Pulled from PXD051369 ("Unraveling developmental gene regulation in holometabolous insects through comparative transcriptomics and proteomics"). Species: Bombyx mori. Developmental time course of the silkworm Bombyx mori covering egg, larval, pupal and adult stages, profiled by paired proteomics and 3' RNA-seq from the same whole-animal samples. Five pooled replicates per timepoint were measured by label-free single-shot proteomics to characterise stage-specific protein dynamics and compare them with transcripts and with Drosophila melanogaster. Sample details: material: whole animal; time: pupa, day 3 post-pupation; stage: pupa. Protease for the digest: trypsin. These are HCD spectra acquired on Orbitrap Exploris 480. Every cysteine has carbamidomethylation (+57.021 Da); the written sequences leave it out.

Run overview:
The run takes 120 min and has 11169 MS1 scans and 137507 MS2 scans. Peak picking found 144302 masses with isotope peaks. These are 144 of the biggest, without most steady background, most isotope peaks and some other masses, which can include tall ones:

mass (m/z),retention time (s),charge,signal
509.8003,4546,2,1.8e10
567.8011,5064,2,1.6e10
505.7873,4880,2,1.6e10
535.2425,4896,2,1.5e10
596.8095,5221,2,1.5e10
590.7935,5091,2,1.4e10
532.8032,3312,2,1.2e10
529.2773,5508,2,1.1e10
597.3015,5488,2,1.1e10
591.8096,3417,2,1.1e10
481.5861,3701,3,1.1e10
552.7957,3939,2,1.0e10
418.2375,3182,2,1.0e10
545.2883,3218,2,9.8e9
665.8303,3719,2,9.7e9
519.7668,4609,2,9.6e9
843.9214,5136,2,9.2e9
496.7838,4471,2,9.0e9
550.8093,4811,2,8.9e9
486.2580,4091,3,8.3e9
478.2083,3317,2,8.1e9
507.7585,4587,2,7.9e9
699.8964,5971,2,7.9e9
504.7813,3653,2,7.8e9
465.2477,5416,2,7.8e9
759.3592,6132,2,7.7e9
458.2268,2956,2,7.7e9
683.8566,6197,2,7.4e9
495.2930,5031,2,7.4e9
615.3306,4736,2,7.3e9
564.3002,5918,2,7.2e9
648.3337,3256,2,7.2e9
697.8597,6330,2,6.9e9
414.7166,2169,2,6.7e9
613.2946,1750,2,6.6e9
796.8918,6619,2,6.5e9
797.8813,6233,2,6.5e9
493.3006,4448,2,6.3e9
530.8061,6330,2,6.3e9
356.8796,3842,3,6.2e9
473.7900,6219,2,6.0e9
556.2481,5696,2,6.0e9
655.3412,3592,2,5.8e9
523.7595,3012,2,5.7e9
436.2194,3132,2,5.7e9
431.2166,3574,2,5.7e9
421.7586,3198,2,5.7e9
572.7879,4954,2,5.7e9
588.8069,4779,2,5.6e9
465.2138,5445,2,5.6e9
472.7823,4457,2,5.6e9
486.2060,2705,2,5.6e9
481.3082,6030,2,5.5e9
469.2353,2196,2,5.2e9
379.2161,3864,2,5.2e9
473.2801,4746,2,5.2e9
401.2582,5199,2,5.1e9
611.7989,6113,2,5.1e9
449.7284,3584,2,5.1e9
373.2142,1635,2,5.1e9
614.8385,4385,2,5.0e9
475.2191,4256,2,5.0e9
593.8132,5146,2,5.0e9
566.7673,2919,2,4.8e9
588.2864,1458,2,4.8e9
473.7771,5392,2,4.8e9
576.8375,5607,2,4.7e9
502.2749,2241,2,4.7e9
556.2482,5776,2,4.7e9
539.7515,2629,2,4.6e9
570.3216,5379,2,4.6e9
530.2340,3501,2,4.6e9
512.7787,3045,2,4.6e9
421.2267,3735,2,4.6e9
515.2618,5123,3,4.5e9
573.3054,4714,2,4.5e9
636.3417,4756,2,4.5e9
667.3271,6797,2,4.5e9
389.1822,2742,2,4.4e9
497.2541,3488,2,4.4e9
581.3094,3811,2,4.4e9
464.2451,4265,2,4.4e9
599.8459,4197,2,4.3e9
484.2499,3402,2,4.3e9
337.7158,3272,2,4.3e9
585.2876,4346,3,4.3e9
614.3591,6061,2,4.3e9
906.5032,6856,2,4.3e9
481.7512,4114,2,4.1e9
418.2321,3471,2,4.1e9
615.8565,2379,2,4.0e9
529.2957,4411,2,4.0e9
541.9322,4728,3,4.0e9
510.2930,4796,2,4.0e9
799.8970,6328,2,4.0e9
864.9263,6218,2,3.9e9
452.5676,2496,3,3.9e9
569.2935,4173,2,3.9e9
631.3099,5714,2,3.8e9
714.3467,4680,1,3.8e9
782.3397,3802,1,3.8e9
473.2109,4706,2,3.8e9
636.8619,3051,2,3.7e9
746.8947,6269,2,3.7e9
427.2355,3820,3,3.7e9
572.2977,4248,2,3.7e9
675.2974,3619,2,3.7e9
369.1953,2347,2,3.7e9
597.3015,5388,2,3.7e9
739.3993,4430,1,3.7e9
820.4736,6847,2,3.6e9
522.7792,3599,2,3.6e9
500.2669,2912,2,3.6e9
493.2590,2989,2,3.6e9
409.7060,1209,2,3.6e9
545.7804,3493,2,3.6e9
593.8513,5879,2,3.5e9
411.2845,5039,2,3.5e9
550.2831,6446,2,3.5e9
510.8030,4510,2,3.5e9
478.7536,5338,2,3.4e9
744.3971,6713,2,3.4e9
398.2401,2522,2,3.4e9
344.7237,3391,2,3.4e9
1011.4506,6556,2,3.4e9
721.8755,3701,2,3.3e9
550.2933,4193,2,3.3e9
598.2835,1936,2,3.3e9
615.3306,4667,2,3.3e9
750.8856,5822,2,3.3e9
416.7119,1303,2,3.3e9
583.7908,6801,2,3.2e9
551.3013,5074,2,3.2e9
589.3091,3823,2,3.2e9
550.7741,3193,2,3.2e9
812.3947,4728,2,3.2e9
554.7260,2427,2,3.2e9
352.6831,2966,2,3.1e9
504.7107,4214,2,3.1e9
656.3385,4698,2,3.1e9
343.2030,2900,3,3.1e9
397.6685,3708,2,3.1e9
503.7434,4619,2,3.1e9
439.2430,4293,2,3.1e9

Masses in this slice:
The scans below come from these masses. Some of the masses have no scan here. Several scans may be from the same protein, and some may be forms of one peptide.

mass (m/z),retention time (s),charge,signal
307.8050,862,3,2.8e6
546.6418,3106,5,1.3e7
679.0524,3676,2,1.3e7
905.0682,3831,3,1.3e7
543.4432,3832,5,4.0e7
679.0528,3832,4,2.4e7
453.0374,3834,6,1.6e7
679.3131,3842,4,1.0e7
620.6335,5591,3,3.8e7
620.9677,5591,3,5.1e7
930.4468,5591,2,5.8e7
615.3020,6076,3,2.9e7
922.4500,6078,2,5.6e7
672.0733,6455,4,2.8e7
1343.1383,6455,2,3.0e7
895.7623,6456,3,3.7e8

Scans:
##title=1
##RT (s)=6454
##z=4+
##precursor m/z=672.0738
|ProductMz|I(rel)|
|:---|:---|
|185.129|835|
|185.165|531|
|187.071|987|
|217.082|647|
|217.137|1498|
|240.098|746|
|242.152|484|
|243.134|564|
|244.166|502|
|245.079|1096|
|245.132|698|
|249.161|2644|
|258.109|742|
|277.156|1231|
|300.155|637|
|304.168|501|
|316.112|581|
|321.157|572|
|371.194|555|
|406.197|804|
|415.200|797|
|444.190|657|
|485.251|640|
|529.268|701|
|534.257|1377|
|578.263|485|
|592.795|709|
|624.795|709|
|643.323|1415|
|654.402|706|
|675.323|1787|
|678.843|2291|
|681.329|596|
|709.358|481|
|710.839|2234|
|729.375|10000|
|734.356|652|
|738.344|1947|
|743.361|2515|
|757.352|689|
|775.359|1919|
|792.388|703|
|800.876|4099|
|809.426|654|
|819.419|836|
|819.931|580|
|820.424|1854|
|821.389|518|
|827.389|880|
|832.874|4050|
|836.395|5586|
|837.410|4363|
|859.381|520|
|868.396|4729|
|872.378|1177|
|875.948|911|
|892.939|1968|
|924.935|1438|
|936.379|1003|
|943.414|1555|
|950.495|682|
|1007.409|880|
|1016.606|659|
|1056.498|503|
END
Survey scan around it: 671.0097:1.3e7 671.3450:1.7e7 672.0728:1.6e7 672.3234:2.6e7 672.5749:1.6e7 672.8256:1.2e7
Leading candidate: YLEQFGVIADEATTM[Oxidation]RDPFFYR, 99%
Source protein: Phenoloxidase subunit 2 (Q27452)
Assignments: 729.375 (y5), 836.395 (y14-CH4SO++), 868.396 (y14++), 837.410 (b7), 800.876 (y13-CH4SO++), 832.874 (y13++), 249.161 (a2), 743.361 (y12-CH4SO++), 678.843 (y11-CH4SO++), 710.839 (y11++), 892.939 (y15-CH4SO++), 738.344 (b6), 775.359 (y12++), 675.323 (y10++), 924.935 (y15++), 643.323 (y10-CH4SO++), 534.257 (b4), 277.156 (b2), 245.079 (internal DE), 187.071 (internal AD), 185.129 (internal IA), 406.197 (b3), 240.098 (internal EQ-H2O), 258.109 (internal EQ), 592.795 (y9-CH4SO++), 624.795 (y9++), 950.495 (b8), 809.426 (a7), 217.082 (internal DE-CO), 485.251 (y3), 300.155 (internal IAD), 681.329 (b5), 316.112 (internal ADE), 321.157 (y2-NH3), 243.134 (y3++), 371.194 (internal LEQ), 859.381 (y14-H2O++), 304.168 (internal FGV)

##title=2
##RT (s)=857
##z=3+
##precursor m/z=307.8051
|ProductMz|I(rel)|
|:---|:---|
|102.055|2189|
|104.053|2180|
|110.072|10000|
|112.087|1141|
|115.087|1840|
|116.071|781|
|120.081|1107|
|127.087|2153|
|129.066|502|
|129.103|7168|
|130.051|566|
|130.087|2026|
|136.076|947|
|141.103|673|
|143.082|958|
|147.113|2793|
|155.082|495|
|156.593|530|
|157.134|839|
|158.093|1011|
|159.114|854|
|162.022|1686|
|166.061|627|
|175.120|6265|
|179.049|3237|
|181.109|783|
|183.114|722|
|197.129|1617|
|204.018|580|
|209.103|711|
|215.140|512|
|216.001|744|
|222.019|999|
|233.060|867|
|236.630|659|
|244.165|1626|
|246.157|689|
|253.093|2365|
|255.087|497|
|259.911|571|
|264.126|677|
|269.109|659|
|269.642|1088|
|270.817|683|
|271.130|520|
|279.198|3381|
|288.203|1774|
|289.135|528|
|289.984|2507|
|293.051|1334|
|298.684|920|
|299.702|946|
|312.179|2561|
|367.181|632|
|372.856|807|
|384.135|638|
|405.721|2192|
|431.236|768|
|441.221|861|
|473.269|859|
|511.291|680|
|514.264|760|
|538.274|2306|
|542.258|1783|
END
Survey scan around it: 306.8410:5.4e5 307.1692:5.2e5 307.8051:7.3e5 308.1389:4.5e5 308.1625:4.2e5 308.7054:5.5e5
Leading candidate: MHDPEHR, 95%
Source protein: Phenoloxidase subunit 2 (Q27452)
Assignments: 110.072 (imm H), 175.120 (y1), 312.179 (y2), 538.274 (y4), 102.055 (imm E), 104.053 (imm M), 112.087 (imm R-NH3), 269.642 (y4++), 158.093 (y1-NH3), 441.221 (y3), 264.126 (y6+++), 269.109 (b2), 384.135 (b3), 156.593 (y2++)

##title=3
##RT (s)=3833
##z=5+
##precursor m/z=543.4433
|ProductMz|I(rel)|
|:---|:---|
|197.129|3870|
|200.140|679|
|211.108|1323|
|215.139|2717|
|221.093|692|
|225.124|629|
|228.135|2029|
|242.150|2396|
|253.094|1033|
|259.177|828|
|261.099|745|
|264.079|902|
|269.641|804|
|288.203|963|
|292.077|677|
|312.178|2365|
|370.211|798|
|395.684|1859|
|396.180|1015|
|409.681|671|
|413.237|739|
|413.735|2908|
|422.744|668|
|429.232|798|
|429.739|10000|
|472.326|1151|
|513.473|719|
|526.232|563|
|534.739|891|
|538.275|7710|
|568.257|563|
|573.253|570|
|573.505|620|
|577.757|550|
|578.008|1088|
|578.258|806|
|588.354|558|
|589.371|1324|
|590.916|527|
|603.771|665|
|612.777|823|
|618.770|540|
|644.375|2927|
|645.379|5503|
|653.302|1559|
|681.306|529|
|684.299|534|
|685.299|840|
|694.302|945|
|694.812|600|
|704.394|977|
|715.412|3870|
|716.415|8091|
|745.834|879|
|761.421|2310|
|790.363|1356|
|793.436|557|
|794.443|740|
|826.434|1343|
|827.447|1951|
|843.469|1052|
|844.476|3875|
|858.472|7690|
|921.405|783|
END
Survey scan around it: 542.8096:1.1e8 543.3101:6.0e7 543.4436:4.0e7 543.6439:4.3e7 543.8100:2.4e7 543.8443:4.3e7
Relative to scan 2, the neutral mass is about 1791.79 Da heavier. The peaks in common include scan 2's y2, y4 and y4++.
Leading candidate: ELYGSIHNN[Deamidated]GHSFTAYMHDPEHR, 70%; or ELYGSIHN[Deamidated]NGHSFTAYMHDPEHR, 15%; or anything else, 15%
Source protein: Phenoloxidase subunit 2 (Q27452)
Assignments for the leading candidate: 538.275 (y4), 215.139 (a2), 312.178 (y2), 395.684 (y6++), 653.302 (y5), 790.363 (y6), 534.739 (b10-H2O++), 745.834 (y12++), 578.258 (y9++), 269.641 (y4++), 921.405 (y7), 603.771 (b11-NH3++), 225.124 (b2-H2O), 684.299 (y17+++)

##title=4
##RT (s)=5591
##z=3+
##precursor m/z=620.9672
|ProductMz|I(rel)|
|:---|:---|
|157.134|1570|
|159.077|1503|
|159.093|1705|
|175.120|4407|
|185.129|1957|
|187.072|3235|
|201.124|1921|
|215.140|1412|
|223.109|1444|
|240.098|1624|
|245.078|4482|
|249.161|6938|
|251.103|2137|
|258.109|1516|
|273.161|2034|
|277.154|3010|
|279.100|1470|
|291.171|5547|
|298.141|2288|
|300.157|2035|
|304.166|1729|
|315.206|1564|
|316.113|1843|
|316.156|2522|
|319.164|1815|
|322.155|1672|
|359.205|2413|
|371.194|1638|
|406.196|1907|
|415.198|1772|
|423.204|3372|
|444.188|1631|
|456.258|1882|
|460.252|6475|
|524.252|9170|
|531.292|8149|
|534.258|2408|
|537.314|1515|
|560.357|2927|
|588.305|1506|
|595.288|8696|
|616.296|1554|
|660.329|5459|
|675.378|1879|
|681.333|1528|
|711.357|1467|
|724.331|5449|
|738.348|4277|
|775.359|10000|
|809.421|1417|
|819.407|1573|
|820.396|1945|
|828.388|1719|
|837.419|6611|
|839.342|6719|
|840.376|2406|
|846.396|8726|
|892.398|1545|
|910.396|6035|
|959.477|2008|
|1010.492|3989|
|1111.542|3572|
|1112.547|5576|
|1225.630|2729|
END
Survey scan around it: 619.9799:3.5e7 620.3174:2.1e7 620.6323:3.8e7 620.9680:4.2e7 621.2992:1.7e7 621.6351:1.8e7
Leading candidate: YLEQFGVIADEATTM[Oxidation]R with an M+1 precursor, 99%
Source protein: Phenoloxidase subunit 2 (Q27452)
Assignments: 775.359 (y7-CH4SO), 524.252 (y4), 846.396 (y8-CH4SO), 595.288 (y5), 531.292 (y5-CH4SO), 249.161 (a2), 837.419 (b7), 460.252 (y4-CH4SO), 910.396 (y8), 660.329 (y6-CH4SO), 724.331 (y6), 175.120 (y1), 738.348 (b6), 423.204 (y3), 277.154 (b2), 359.205 (y3-CH4SO), 534.258 (b4), 300.157 (internal IAD), 959.477 (y9-CH4SO), 820.396 (b7-NH3), 406.196 (b3), 316.113 (internal ADE), 304.166 (internal FGV), 322.155 (y2), 371.194 (internal LEQ), 819.407 (b7-H2O), 681.333 (b5), 809.421 (a7)

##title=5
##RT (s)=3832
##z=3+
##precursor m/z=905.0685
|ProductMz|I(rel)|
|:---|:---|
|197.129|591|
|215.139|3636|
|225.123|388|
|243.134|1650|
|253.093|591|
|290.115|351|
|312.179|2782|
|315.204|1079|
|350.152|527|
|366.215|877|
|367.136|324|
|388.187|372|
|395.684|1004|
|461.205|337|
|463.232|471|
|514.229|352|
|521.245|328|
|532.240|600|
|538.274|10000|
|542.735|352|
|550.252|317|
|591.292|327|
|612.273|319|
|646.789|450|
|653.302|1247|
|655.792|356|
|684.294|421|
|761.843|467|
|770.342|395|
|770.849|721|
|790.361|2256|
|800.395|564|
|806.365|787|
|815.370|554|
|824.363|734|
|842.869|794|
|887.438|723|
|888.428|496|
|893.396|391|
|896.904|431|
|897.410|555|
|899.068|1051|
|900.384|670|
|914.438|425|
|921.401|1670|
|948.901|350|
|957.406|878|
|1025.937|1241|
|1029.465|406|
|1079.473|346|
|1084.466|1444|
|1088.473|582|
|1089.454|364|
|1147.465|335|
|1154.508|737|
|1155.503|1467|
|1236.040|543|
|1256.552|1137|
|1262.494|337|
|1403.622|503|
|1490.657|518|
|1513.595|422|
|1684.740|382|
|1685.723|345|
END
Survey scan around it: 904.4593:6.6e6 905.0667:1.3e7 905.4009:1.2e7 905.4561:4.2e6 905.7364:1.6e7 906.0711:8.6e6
Leading candidate: ELYGSIHNN[Deamidated]GHSFTAYMHDPEHR, 99%
Source protein: Phenoloxidase subunit 2 (Q27452)
Assignments: 538.274 (y4), 215.139 (a2), 312.179 (y2), 790.361 (y6), 921.401 (y7), 243.134 (b2), 1155.503 (y9), 1084.466 (y8), 653.302 (y5), 1025.937 (y17++), 1256.552 (y10), 899.068 (precursor-H2O+++), 395.684 (y6++), 957.406 (y16++), 842.869 (y14++), 806.365 (b15-H2O++), 1154.508 (y20++), 824.363 (y21+++), 770.849 (b14-H2O++), 900.384 (y15++), 532.240 (b5-H2O), 253.093 (internal HD), 1088.473 (b19++), 800.395 (b7), 897.410 (b8-NH3), 815.370 (b15++), 1236.040 (y21++), 1490.657 (y12), 1403.622 (y11), 646.789 (b12-H2O++), 896.904 (b16++), 914.438 (b8), 1029.465 (b9), 225.123 (b2-H2O), 1684.740 (y14), 388.187 (b3-H2O), 655.792 (b12++), 542.735 (y8++), 948.901 (y16-NH3++), 461.205 (y7++), 521.245 (y4-NH3), 367.136 (internal HNN[Deamidated]), 612.273 (b11++), 550.252 (b5)

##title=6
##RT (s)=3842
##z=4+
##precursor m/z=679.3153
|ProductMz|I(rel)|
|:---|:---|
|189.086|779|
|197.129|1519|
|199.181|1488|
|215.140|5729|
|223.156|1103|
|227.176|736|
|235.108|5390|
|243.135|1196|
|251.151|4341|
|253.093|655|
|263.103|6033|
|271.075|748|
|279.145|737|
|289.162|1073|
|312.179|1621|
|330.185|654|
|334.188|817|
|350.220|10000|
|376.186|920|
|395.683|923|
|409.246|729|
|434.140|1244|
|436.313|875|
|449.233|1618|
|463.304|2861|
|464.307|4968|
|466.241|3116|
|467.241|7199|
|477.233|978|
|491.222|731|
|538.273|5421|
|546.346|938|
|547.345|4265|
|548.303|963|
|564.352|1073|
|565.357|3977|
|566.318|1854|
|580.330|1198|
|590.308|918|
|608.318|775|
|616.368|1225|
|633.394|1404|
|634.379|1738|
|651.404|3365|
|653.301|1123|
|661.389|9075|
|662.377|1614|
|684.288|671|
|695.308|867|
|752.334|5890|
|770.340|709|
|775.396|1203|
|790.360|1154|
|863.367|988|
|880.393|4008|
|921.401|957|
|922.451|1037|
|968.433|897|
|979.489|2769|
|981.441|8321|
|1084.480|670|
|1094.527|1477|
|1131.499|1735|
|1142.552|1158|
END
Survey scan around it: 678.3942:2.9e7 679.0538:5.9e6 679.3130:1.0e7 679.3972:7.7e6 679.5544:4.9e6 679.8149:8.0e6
Leading candidate: ELYGSIHNNGHSFTAYMHDPEHR with an M+2 precursor, 65%; or ELYGSIHNN[Deamidated]GHSFTAYMHDPEHR with an M+1 precursor, 15%; or anything else, 20%
Source protein: Phenoloxidase subunit 2 (Q27452)
Assignments for the leading candidate: 215.140 (a2), 538.273 (y4), 312.179 (y2), 243.135 (b2), 790.360 (y6), 653.301 (y5), 921.401 (y7), 395.683 (y6++)

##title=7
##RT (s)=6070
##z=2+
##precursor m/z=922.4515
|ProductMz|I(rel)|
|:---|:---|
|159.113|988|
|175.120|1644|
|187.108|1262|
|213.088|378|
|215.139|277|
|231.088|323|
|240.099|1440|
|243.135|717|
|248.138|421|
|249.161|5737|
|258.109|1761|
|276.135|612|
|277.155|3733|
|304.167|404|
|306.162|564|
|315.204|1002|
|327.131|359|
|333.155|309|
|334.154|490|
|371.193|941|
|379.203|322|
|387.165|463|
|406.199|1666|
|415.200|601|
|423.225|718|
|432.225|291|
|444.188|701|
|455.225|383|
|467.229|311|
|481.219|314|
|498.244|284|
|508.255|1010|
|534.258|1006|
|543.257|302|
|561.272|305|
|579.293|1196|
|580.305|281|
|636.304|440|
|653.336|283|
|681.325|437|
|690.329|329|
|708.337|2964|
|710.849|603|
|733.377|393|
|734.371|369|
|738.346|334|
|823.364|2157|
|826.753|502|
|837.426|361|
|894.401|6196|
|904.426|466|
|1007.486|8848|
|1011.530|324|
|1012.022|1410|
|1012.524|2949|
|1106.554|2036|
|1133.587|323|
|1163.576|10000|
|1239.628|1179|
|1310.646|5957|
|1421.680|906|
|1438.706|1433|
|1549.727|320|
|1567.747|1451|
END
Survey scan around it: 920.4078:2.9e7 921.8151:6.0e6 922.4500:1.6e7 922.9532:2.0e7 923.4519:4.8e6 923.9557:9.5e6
Compared with scan 1, this peptide measures about 841.38 Da lighter. Shared peaks include scan 1's b2, b3, b4, b5 and b6.
Leading candidate: YLEQFGVIADEATTMR, 99%
Source protein: Phenoloxidase subunit 2 (Q27452)
Assignments: 1163.576 (y11), 1007.486 (y9), 894.401 (y8), 1310.646 (y12), 249.161 (a2), 277.155 (b2), 708.337 (y6), 823.364 (y7), 1106.554 (y10), 258.109 (internal EQ), 406.199 (b3), 175.120 (y1), 1567.747 (y14), 240.099 (internal EQ-H2O), 1438.706 (y13), 579.293 (y5), 508.255 (y4), 534.258 (b4), 371.193 (internal LEQ), 1421.680 (y13-NH3), 243.135 (internal LE), 276.135 (internal QF), 710.849 (y13-H2O++), 306.162 (y2), 681.325 (b5), 248.138 (internal QF-CO), 304.167 (internal FGV), 738.346 (b6), 690.329 (y6-H2O), 1549.727 (y14-H2O), 333.155 (internal QFG), 432.225 (internal QFGV), 653.336 (a5), 215.139 (internal LE-CO)

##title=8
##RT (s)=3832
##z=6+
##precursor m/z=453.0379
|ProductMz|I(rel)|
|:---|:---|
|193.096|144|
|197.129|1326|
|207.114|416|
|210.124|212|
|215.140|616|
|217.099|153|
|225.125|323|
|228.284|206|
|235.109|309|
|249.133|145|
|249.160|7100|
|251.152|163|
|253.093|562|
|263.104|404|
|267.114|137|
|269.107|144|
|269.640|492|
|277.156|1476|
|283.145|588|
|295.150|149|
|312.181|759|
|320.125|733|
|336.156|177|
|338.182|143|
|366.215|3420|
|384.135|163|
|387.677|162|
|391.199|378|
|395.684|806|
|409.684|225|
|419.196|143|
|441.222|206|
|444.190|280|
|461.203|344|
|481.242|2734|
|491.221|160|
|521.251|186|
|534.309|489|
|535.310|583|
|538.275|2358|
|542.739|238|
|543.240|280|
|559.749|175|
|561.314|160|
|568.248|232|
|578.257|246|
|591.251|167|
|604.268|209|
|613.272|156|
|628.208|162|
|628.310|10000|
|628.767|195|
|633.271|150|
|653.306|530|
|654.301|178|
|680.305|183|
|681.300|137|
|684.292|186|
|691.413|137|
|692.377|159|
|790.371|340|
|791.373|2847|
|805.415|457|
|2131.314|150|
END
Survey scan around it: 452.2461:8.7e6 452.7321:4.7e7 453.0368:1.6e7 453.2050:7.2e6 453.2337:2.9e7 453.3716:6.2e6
The same neutral mass as scan 5, in a different charge state and at about the same time. The peaks in common include scan 5's y2, y4, y5, y6, y6++, y7++ and y8++.
Leading candidate: ELYGSIHNN[Deamidated]GHSFTAYMHDPEHR, 75%; or ELYGSIHN[Deamidated]NGHSFTAYMHDPEHR, 15%
Source protein: Phenoloxidase subunit 2 (Q27452)
Assignments for the leading candidate: 538.275 (y4), 395.684 (y6++), 312.181 (y2), 215.140 (a2), 653.306 (y5), 269.640 (y4++), 461.203 (y7++), 790.371 (y6), 225.125 (b2-H2O), 543.240 (y13+++), 578.257 (y9++), 542.739 (y8++), 441.222 (y3), 628.767 (y10++), 684.292 (y17+++), 521.251 (y4-NH3), 295.150 (y2-NH3)

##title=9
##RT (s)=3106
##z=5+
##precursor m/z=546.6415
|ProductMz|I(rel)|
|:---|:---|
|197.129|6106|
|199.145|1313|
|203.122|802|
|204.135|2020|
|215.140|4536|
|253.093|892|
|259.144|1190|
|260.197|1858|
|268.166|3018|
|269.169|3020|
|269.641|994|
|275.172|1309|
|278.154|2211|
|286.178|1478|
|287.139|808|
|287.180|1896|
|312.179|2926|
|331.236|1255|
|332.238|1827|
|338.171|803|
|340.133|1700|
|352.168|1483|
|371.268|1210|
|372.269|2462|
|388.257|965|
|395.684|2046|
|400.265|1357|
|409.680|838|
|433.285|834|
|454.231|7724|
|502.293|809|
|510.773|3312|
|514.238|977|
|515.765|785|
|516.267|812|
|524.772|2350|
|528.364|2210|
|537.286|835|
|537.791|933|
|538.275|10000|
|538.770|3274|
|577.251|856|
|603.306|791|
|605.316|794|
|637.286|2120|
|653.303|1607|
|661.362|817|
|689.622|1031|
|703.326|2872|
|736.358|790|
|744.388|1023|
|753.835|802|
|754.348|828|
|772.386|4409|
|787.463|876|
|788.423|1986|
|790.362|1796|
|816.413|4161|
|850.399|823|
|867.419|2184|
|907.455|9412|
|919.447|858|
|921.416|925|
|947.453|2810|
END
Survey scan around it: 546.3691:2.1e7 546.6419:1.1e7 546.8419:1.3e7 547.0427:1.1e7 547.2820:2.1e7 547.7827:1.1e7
Compared with scan 5, this peptide measures about 15.99 Da heavier. Shared peaks include that scan's y2, y4, y5, y6 and y6++.
Leading candidate: ELYGSIHNN[Deamidated]GHSFTAYM[Oxidation]HDPEHR, 65%; or ELYGSIHN[Deamidated]NGHSFTAYM[Oxidation]HDPEHR, 15%; or anything else, 20%
Source protein: Phenoloxidase subunit 2 (Q27452), if the peptide is right
Assignments for the leading candidate: 538.275 (y4), 215.140 (a2), 312.179 (y2), 395.684 (y6++), 790.362 (y6), 653.303 (y5), 689.622 (y17+++), 269.641 (y4++), 577.251 (y9-H2O++), 753.835 (y12++)

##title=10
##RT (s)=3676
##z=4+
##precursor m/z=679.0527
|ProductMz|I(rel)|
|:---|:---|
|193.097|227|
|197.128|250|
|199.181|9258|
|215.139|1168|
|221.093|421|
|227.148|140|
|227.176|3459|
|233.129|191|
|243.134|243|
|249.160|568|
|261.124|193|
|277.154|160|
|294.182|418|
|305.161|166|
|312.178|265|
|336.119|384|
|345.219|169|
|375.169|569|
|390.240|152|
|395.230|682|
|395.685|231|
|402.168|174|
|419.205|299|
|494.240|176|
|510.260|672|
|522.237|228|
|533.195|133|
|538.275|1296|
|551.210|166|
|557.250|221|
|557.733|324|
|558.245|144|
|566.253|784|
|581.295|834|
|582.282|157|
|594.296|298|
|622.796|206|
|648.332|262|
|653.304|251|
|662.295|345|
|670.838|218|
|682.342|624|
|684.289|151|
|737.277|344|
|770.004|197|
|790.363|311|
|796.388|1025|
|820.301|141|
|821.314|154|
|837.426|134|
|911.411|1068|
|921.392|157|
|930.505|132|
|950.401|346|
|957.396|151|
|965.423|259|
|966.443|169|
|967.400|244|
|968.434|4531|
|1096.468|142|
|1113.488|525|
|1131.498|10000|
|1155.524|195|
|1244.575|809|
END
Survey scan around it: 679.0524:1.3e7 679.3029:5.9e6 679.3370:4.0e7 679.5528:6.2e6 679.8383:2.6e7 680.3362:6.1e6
The same neutral mass as scan 5, in a different charge state, but 3 min earlier. The peaks in common include scan 5's b2, y2, y4, y5, y6, y6++, y7 and y16++.
Leading candidate: ELYGSIHNN[Deamidated]GHSFTAYMHDPEHR, 70%; or ELYGSIHN[Deamidated]NGHSFTAYMHDPEHR, 15%; or anything else, 15%
Source protein: Phenoloxidase subunit 2 (Q27452)
Assignments for the leading candidate: 538.275 (y4), 215.139 (a2), 790.363 (y6), 312.178 (y2), 653.304 (y5), 243.134 (b2), 395.685 (y6++), 770.004 (y20+++), 261.124 (y4-NH3++), 921.392 (y7), 684.289 (y17+++), 957.396 (y16++)

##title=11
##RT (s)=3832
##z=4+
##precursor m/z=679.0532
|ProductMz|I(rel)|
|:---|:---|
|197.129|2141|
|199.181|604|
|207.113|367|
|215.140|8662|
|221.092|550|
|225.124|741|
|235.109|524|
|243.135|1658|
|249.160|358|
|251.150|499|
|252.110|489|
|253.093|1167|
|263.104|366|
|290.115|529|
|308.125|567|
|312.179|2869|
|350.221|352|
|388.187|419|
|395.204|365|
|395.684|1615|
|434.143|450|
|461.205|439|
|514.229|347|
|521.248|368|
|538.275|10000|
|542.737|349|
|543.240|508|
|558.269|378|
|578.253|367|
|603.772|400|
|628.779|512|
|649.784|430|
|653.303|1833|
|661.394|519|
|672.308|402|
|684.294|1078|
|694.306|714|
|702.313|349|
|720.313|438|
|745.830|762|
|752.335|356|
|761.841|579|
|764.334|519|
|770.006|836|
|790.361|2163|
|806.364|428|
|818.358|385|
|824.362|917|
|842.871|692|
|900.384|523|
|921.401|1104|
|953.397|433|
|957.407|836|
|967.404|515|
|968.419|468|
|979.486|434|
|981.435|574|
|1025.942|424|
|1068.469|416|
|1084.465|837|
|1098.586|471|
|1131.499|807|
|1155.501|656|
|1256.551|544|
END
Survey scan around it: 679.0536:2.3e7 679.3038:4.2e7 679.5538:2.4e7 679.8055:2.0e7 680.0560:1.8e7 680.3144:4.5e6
Same neutral mass as scan 5, at another charge and at about the same time. Recurring here: that scan's y8++, y9, y10, y14++, y15++, y16++, y17++ and y21+++.
Leading candidate: ELYGSIHNN[Deamidated]GHSFTAYMHDPEHR, 95%
Source protein: Phenoloxidase subunit 2 (Q27452)
Assignments: 538.275 (y4), 215.140 (a2), 312.179 (y2), 790.361 (y6), 653.303 (y5), 243.135 (b2), 395.684 (y6++), 253.093 (internal HD), 921.401 (y7), 684.294 (y17+++), 824.362 (y21+++), 1084.465 (y8), 770.006 (y20+++), 957.407 (y16++), 745.830 (y12++), 225.124 (b2-H2O), 842.871 (y14++), 1155.501 (y9), 308.125 (internal YGS), 221.092 (internal YG), 1256.551 (y10), 290.115 (internal YGS-H2O), 235.109 (internal SF), 900.384 (y15++), 628.779 (y10++), 543.240 (y13+++), 251.150 (internal IH), 252.110 (internal HN), 461.205 (y7++), 806.364 (b15-H2O++), 1025.942 (y17++), 388.187 (b3-H2O), 1068.469 (b10-H2O), 521.248 (y4-NH3), 207.113 (internal SF-CO), 578.253 (y9++), 395.204 (internal GSIH), 542.737 (y8++), 702.313 (y11++)

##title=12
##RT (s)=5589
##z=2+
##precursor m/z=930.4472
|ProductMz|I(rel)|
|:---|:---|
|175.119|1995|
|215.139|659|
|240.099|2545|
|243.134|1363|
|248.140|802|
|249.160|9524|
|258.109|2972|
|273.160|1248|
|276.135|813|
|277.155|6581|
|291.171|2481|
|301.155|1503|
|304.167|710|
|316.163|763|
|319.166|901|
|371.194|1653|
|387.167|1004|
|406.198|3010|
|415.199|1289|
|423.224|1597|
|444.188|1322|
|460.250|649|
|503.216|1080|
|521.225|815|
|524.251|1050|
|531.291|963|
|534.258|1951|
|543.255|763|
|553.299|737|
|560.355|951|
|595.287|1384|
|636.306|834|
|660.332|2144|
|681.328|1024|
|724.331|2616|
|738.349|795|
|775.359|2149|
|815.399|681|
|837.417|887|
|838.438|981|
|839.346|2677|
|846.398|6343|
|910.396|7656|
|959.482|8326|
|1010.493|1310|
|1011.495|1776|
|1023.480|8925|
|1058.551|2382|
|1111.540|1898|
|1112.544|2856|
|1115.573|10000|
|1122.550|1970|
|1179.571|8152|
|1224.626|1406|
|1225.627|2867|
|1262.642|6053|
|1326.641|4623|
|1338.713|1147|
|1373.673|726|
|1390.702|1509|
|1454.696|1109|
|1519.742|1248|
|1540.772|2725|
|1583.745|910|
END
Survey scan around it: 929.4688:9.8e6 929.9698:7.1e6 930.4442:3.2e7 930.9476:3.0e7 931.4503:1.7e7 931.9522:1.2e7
Compared with scan 7, the neutral mass is about 15.99 Da heavier. Shared peaks include that scan's b2, b3, b4, b5, b6 and y1. Shifted by that mass: scan 7's y4 to 524.251, y5 to 595.287, y6 to 724.331, y8 to 910.396, y9 to 1023.480.
Leading candidate: YLEQFGVIADEATTM[Oxidation]R, 99%
Source protein: Phenoloxidase subunit 2 (Q27452)
Assignments: 1115.573 (y11-CH4SO), 249.160 (a2), 1023.480 (y9), 959.482 (y9-CH4SO), 1179.571 (y11), 910.396 (y8), 277.155 (b2), 846.398 (y8-CH4SO), 1262.642 (y12-CH4SO), 1326.641 (y12), 406.198 (b3), 258.109 (internal EQ), 724.331 (y6), 240.099 (internal EQ-H2O), 1058.551 (y10-CH4SO), 775.359 (y7-CH4SO), 660.332 (y6-CH4SO), 175.119 (y1), 1122.550 (y10), 534.258 (b4), 371.194 (internal LEQ), 1390.702 (y13-CH4SO), 595.287 (y5), 243.134 (internal LE), 1519.742 (y14-CH4SO), 1454.696 (y13), 524.251 (y4), 681.328 (b5), 531.291 (y5-CH4SO), 1583.745 (y14), 837.417 (b7), 276.135 (internal QF), 248.140 (internal QF-CO), 738.349 (b6), 304.167 (internal FGV), 215.139 (internal LE-CO), 460.250 (y4-CH4SO)

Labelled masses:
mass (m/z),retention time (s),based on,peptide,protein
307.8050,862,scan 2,MHDPEHR,Phenoloxidase subunit 2 (Q27452)
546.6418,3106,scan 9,ELYGSIHNN[Deamidated]GHSFTAYM[Oxidation]HDPEHR (uncertain),"Phenoloxidase subunit 2 (Q27452), if the peptide is right"
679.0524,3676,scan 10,ELYGSIHNN[Deamidated]GHSFTAYMHDPEHR (site uncertain),Phenoloxidase subunit 2 (Q27452)
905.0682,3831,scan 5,ELYGSIHNN[Deamidated]GHSFTAYMHDPEHR,Phenoloxidase subunit 2 (Q27452)
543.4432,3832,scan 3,ELYGSIHNN[Deamidated]GHSFTAYMHDPEHR (site uncertain),Phenoloxidase subunit 2 (Q27452)
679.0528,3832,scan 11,ELYGSIHNN[Deamidated]GHSFTAYMHDPEHR,Phenoloxidase subunit 2 (Q27452)
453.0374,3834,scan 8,ELYGSIHNN[Deamidated]GHSFTAYMHDPEHR (uncertain),Phenoloxidase subunit 2 (Q27452)
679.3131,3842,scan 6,ELYGSIHNNGHSFTAYMHDPEHR with an M+2 precursor (uncertain),Phenoloxidase subunit 2 (Q27452)
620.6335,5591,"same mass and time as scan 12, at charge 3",YLEQFGVIADEATTM[Oxidation]R,Phenoloxidase subunit 2 (Q27452)
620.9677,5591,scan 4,YLEQFGVIADEATTM[Oxidation]R with an M+1 precursor,Phenoloxidase subunit 2 (Q27452)
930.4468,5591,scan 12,YLEQFGVIADEATTM[Oxidation]R,Phenoloxidase subunit 2 (Q27452)
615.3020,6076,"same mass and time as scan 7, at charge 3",YLEQFGVIADEATTMR,Phenoloxidase subunit 2 (Q27452)
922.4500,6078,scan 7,YLEQFGVIADEATTMR,Phenoloxidase subunit 2 (Q27452)
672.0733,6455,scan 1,YLEQFGVIADEATTM[Oxidation]RDPFFYR,Phenoloxidase subunit 2 (Q27452)
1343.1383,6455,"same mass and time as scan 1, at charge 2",YLEQFGVIADEATTM[Oxidation]RDPFFYR,Phenoloxidase subunit 2 (Q27452)
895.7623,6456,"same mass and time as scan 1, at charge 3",YLEQFGVIADEATTM[Oxidation]RDPFFYR,Phenoloxidase subunit 2 (Q27452)

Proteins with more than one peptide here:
- Scans 1, 2, 3, 4, 5, 6, 7, 8, 10, 11 and 12: 4 peptides of Phenoloxidase subunit 2 (Q27452). These scans cover residues 360-404 of its 693 residues. Scan 9 may belong here too.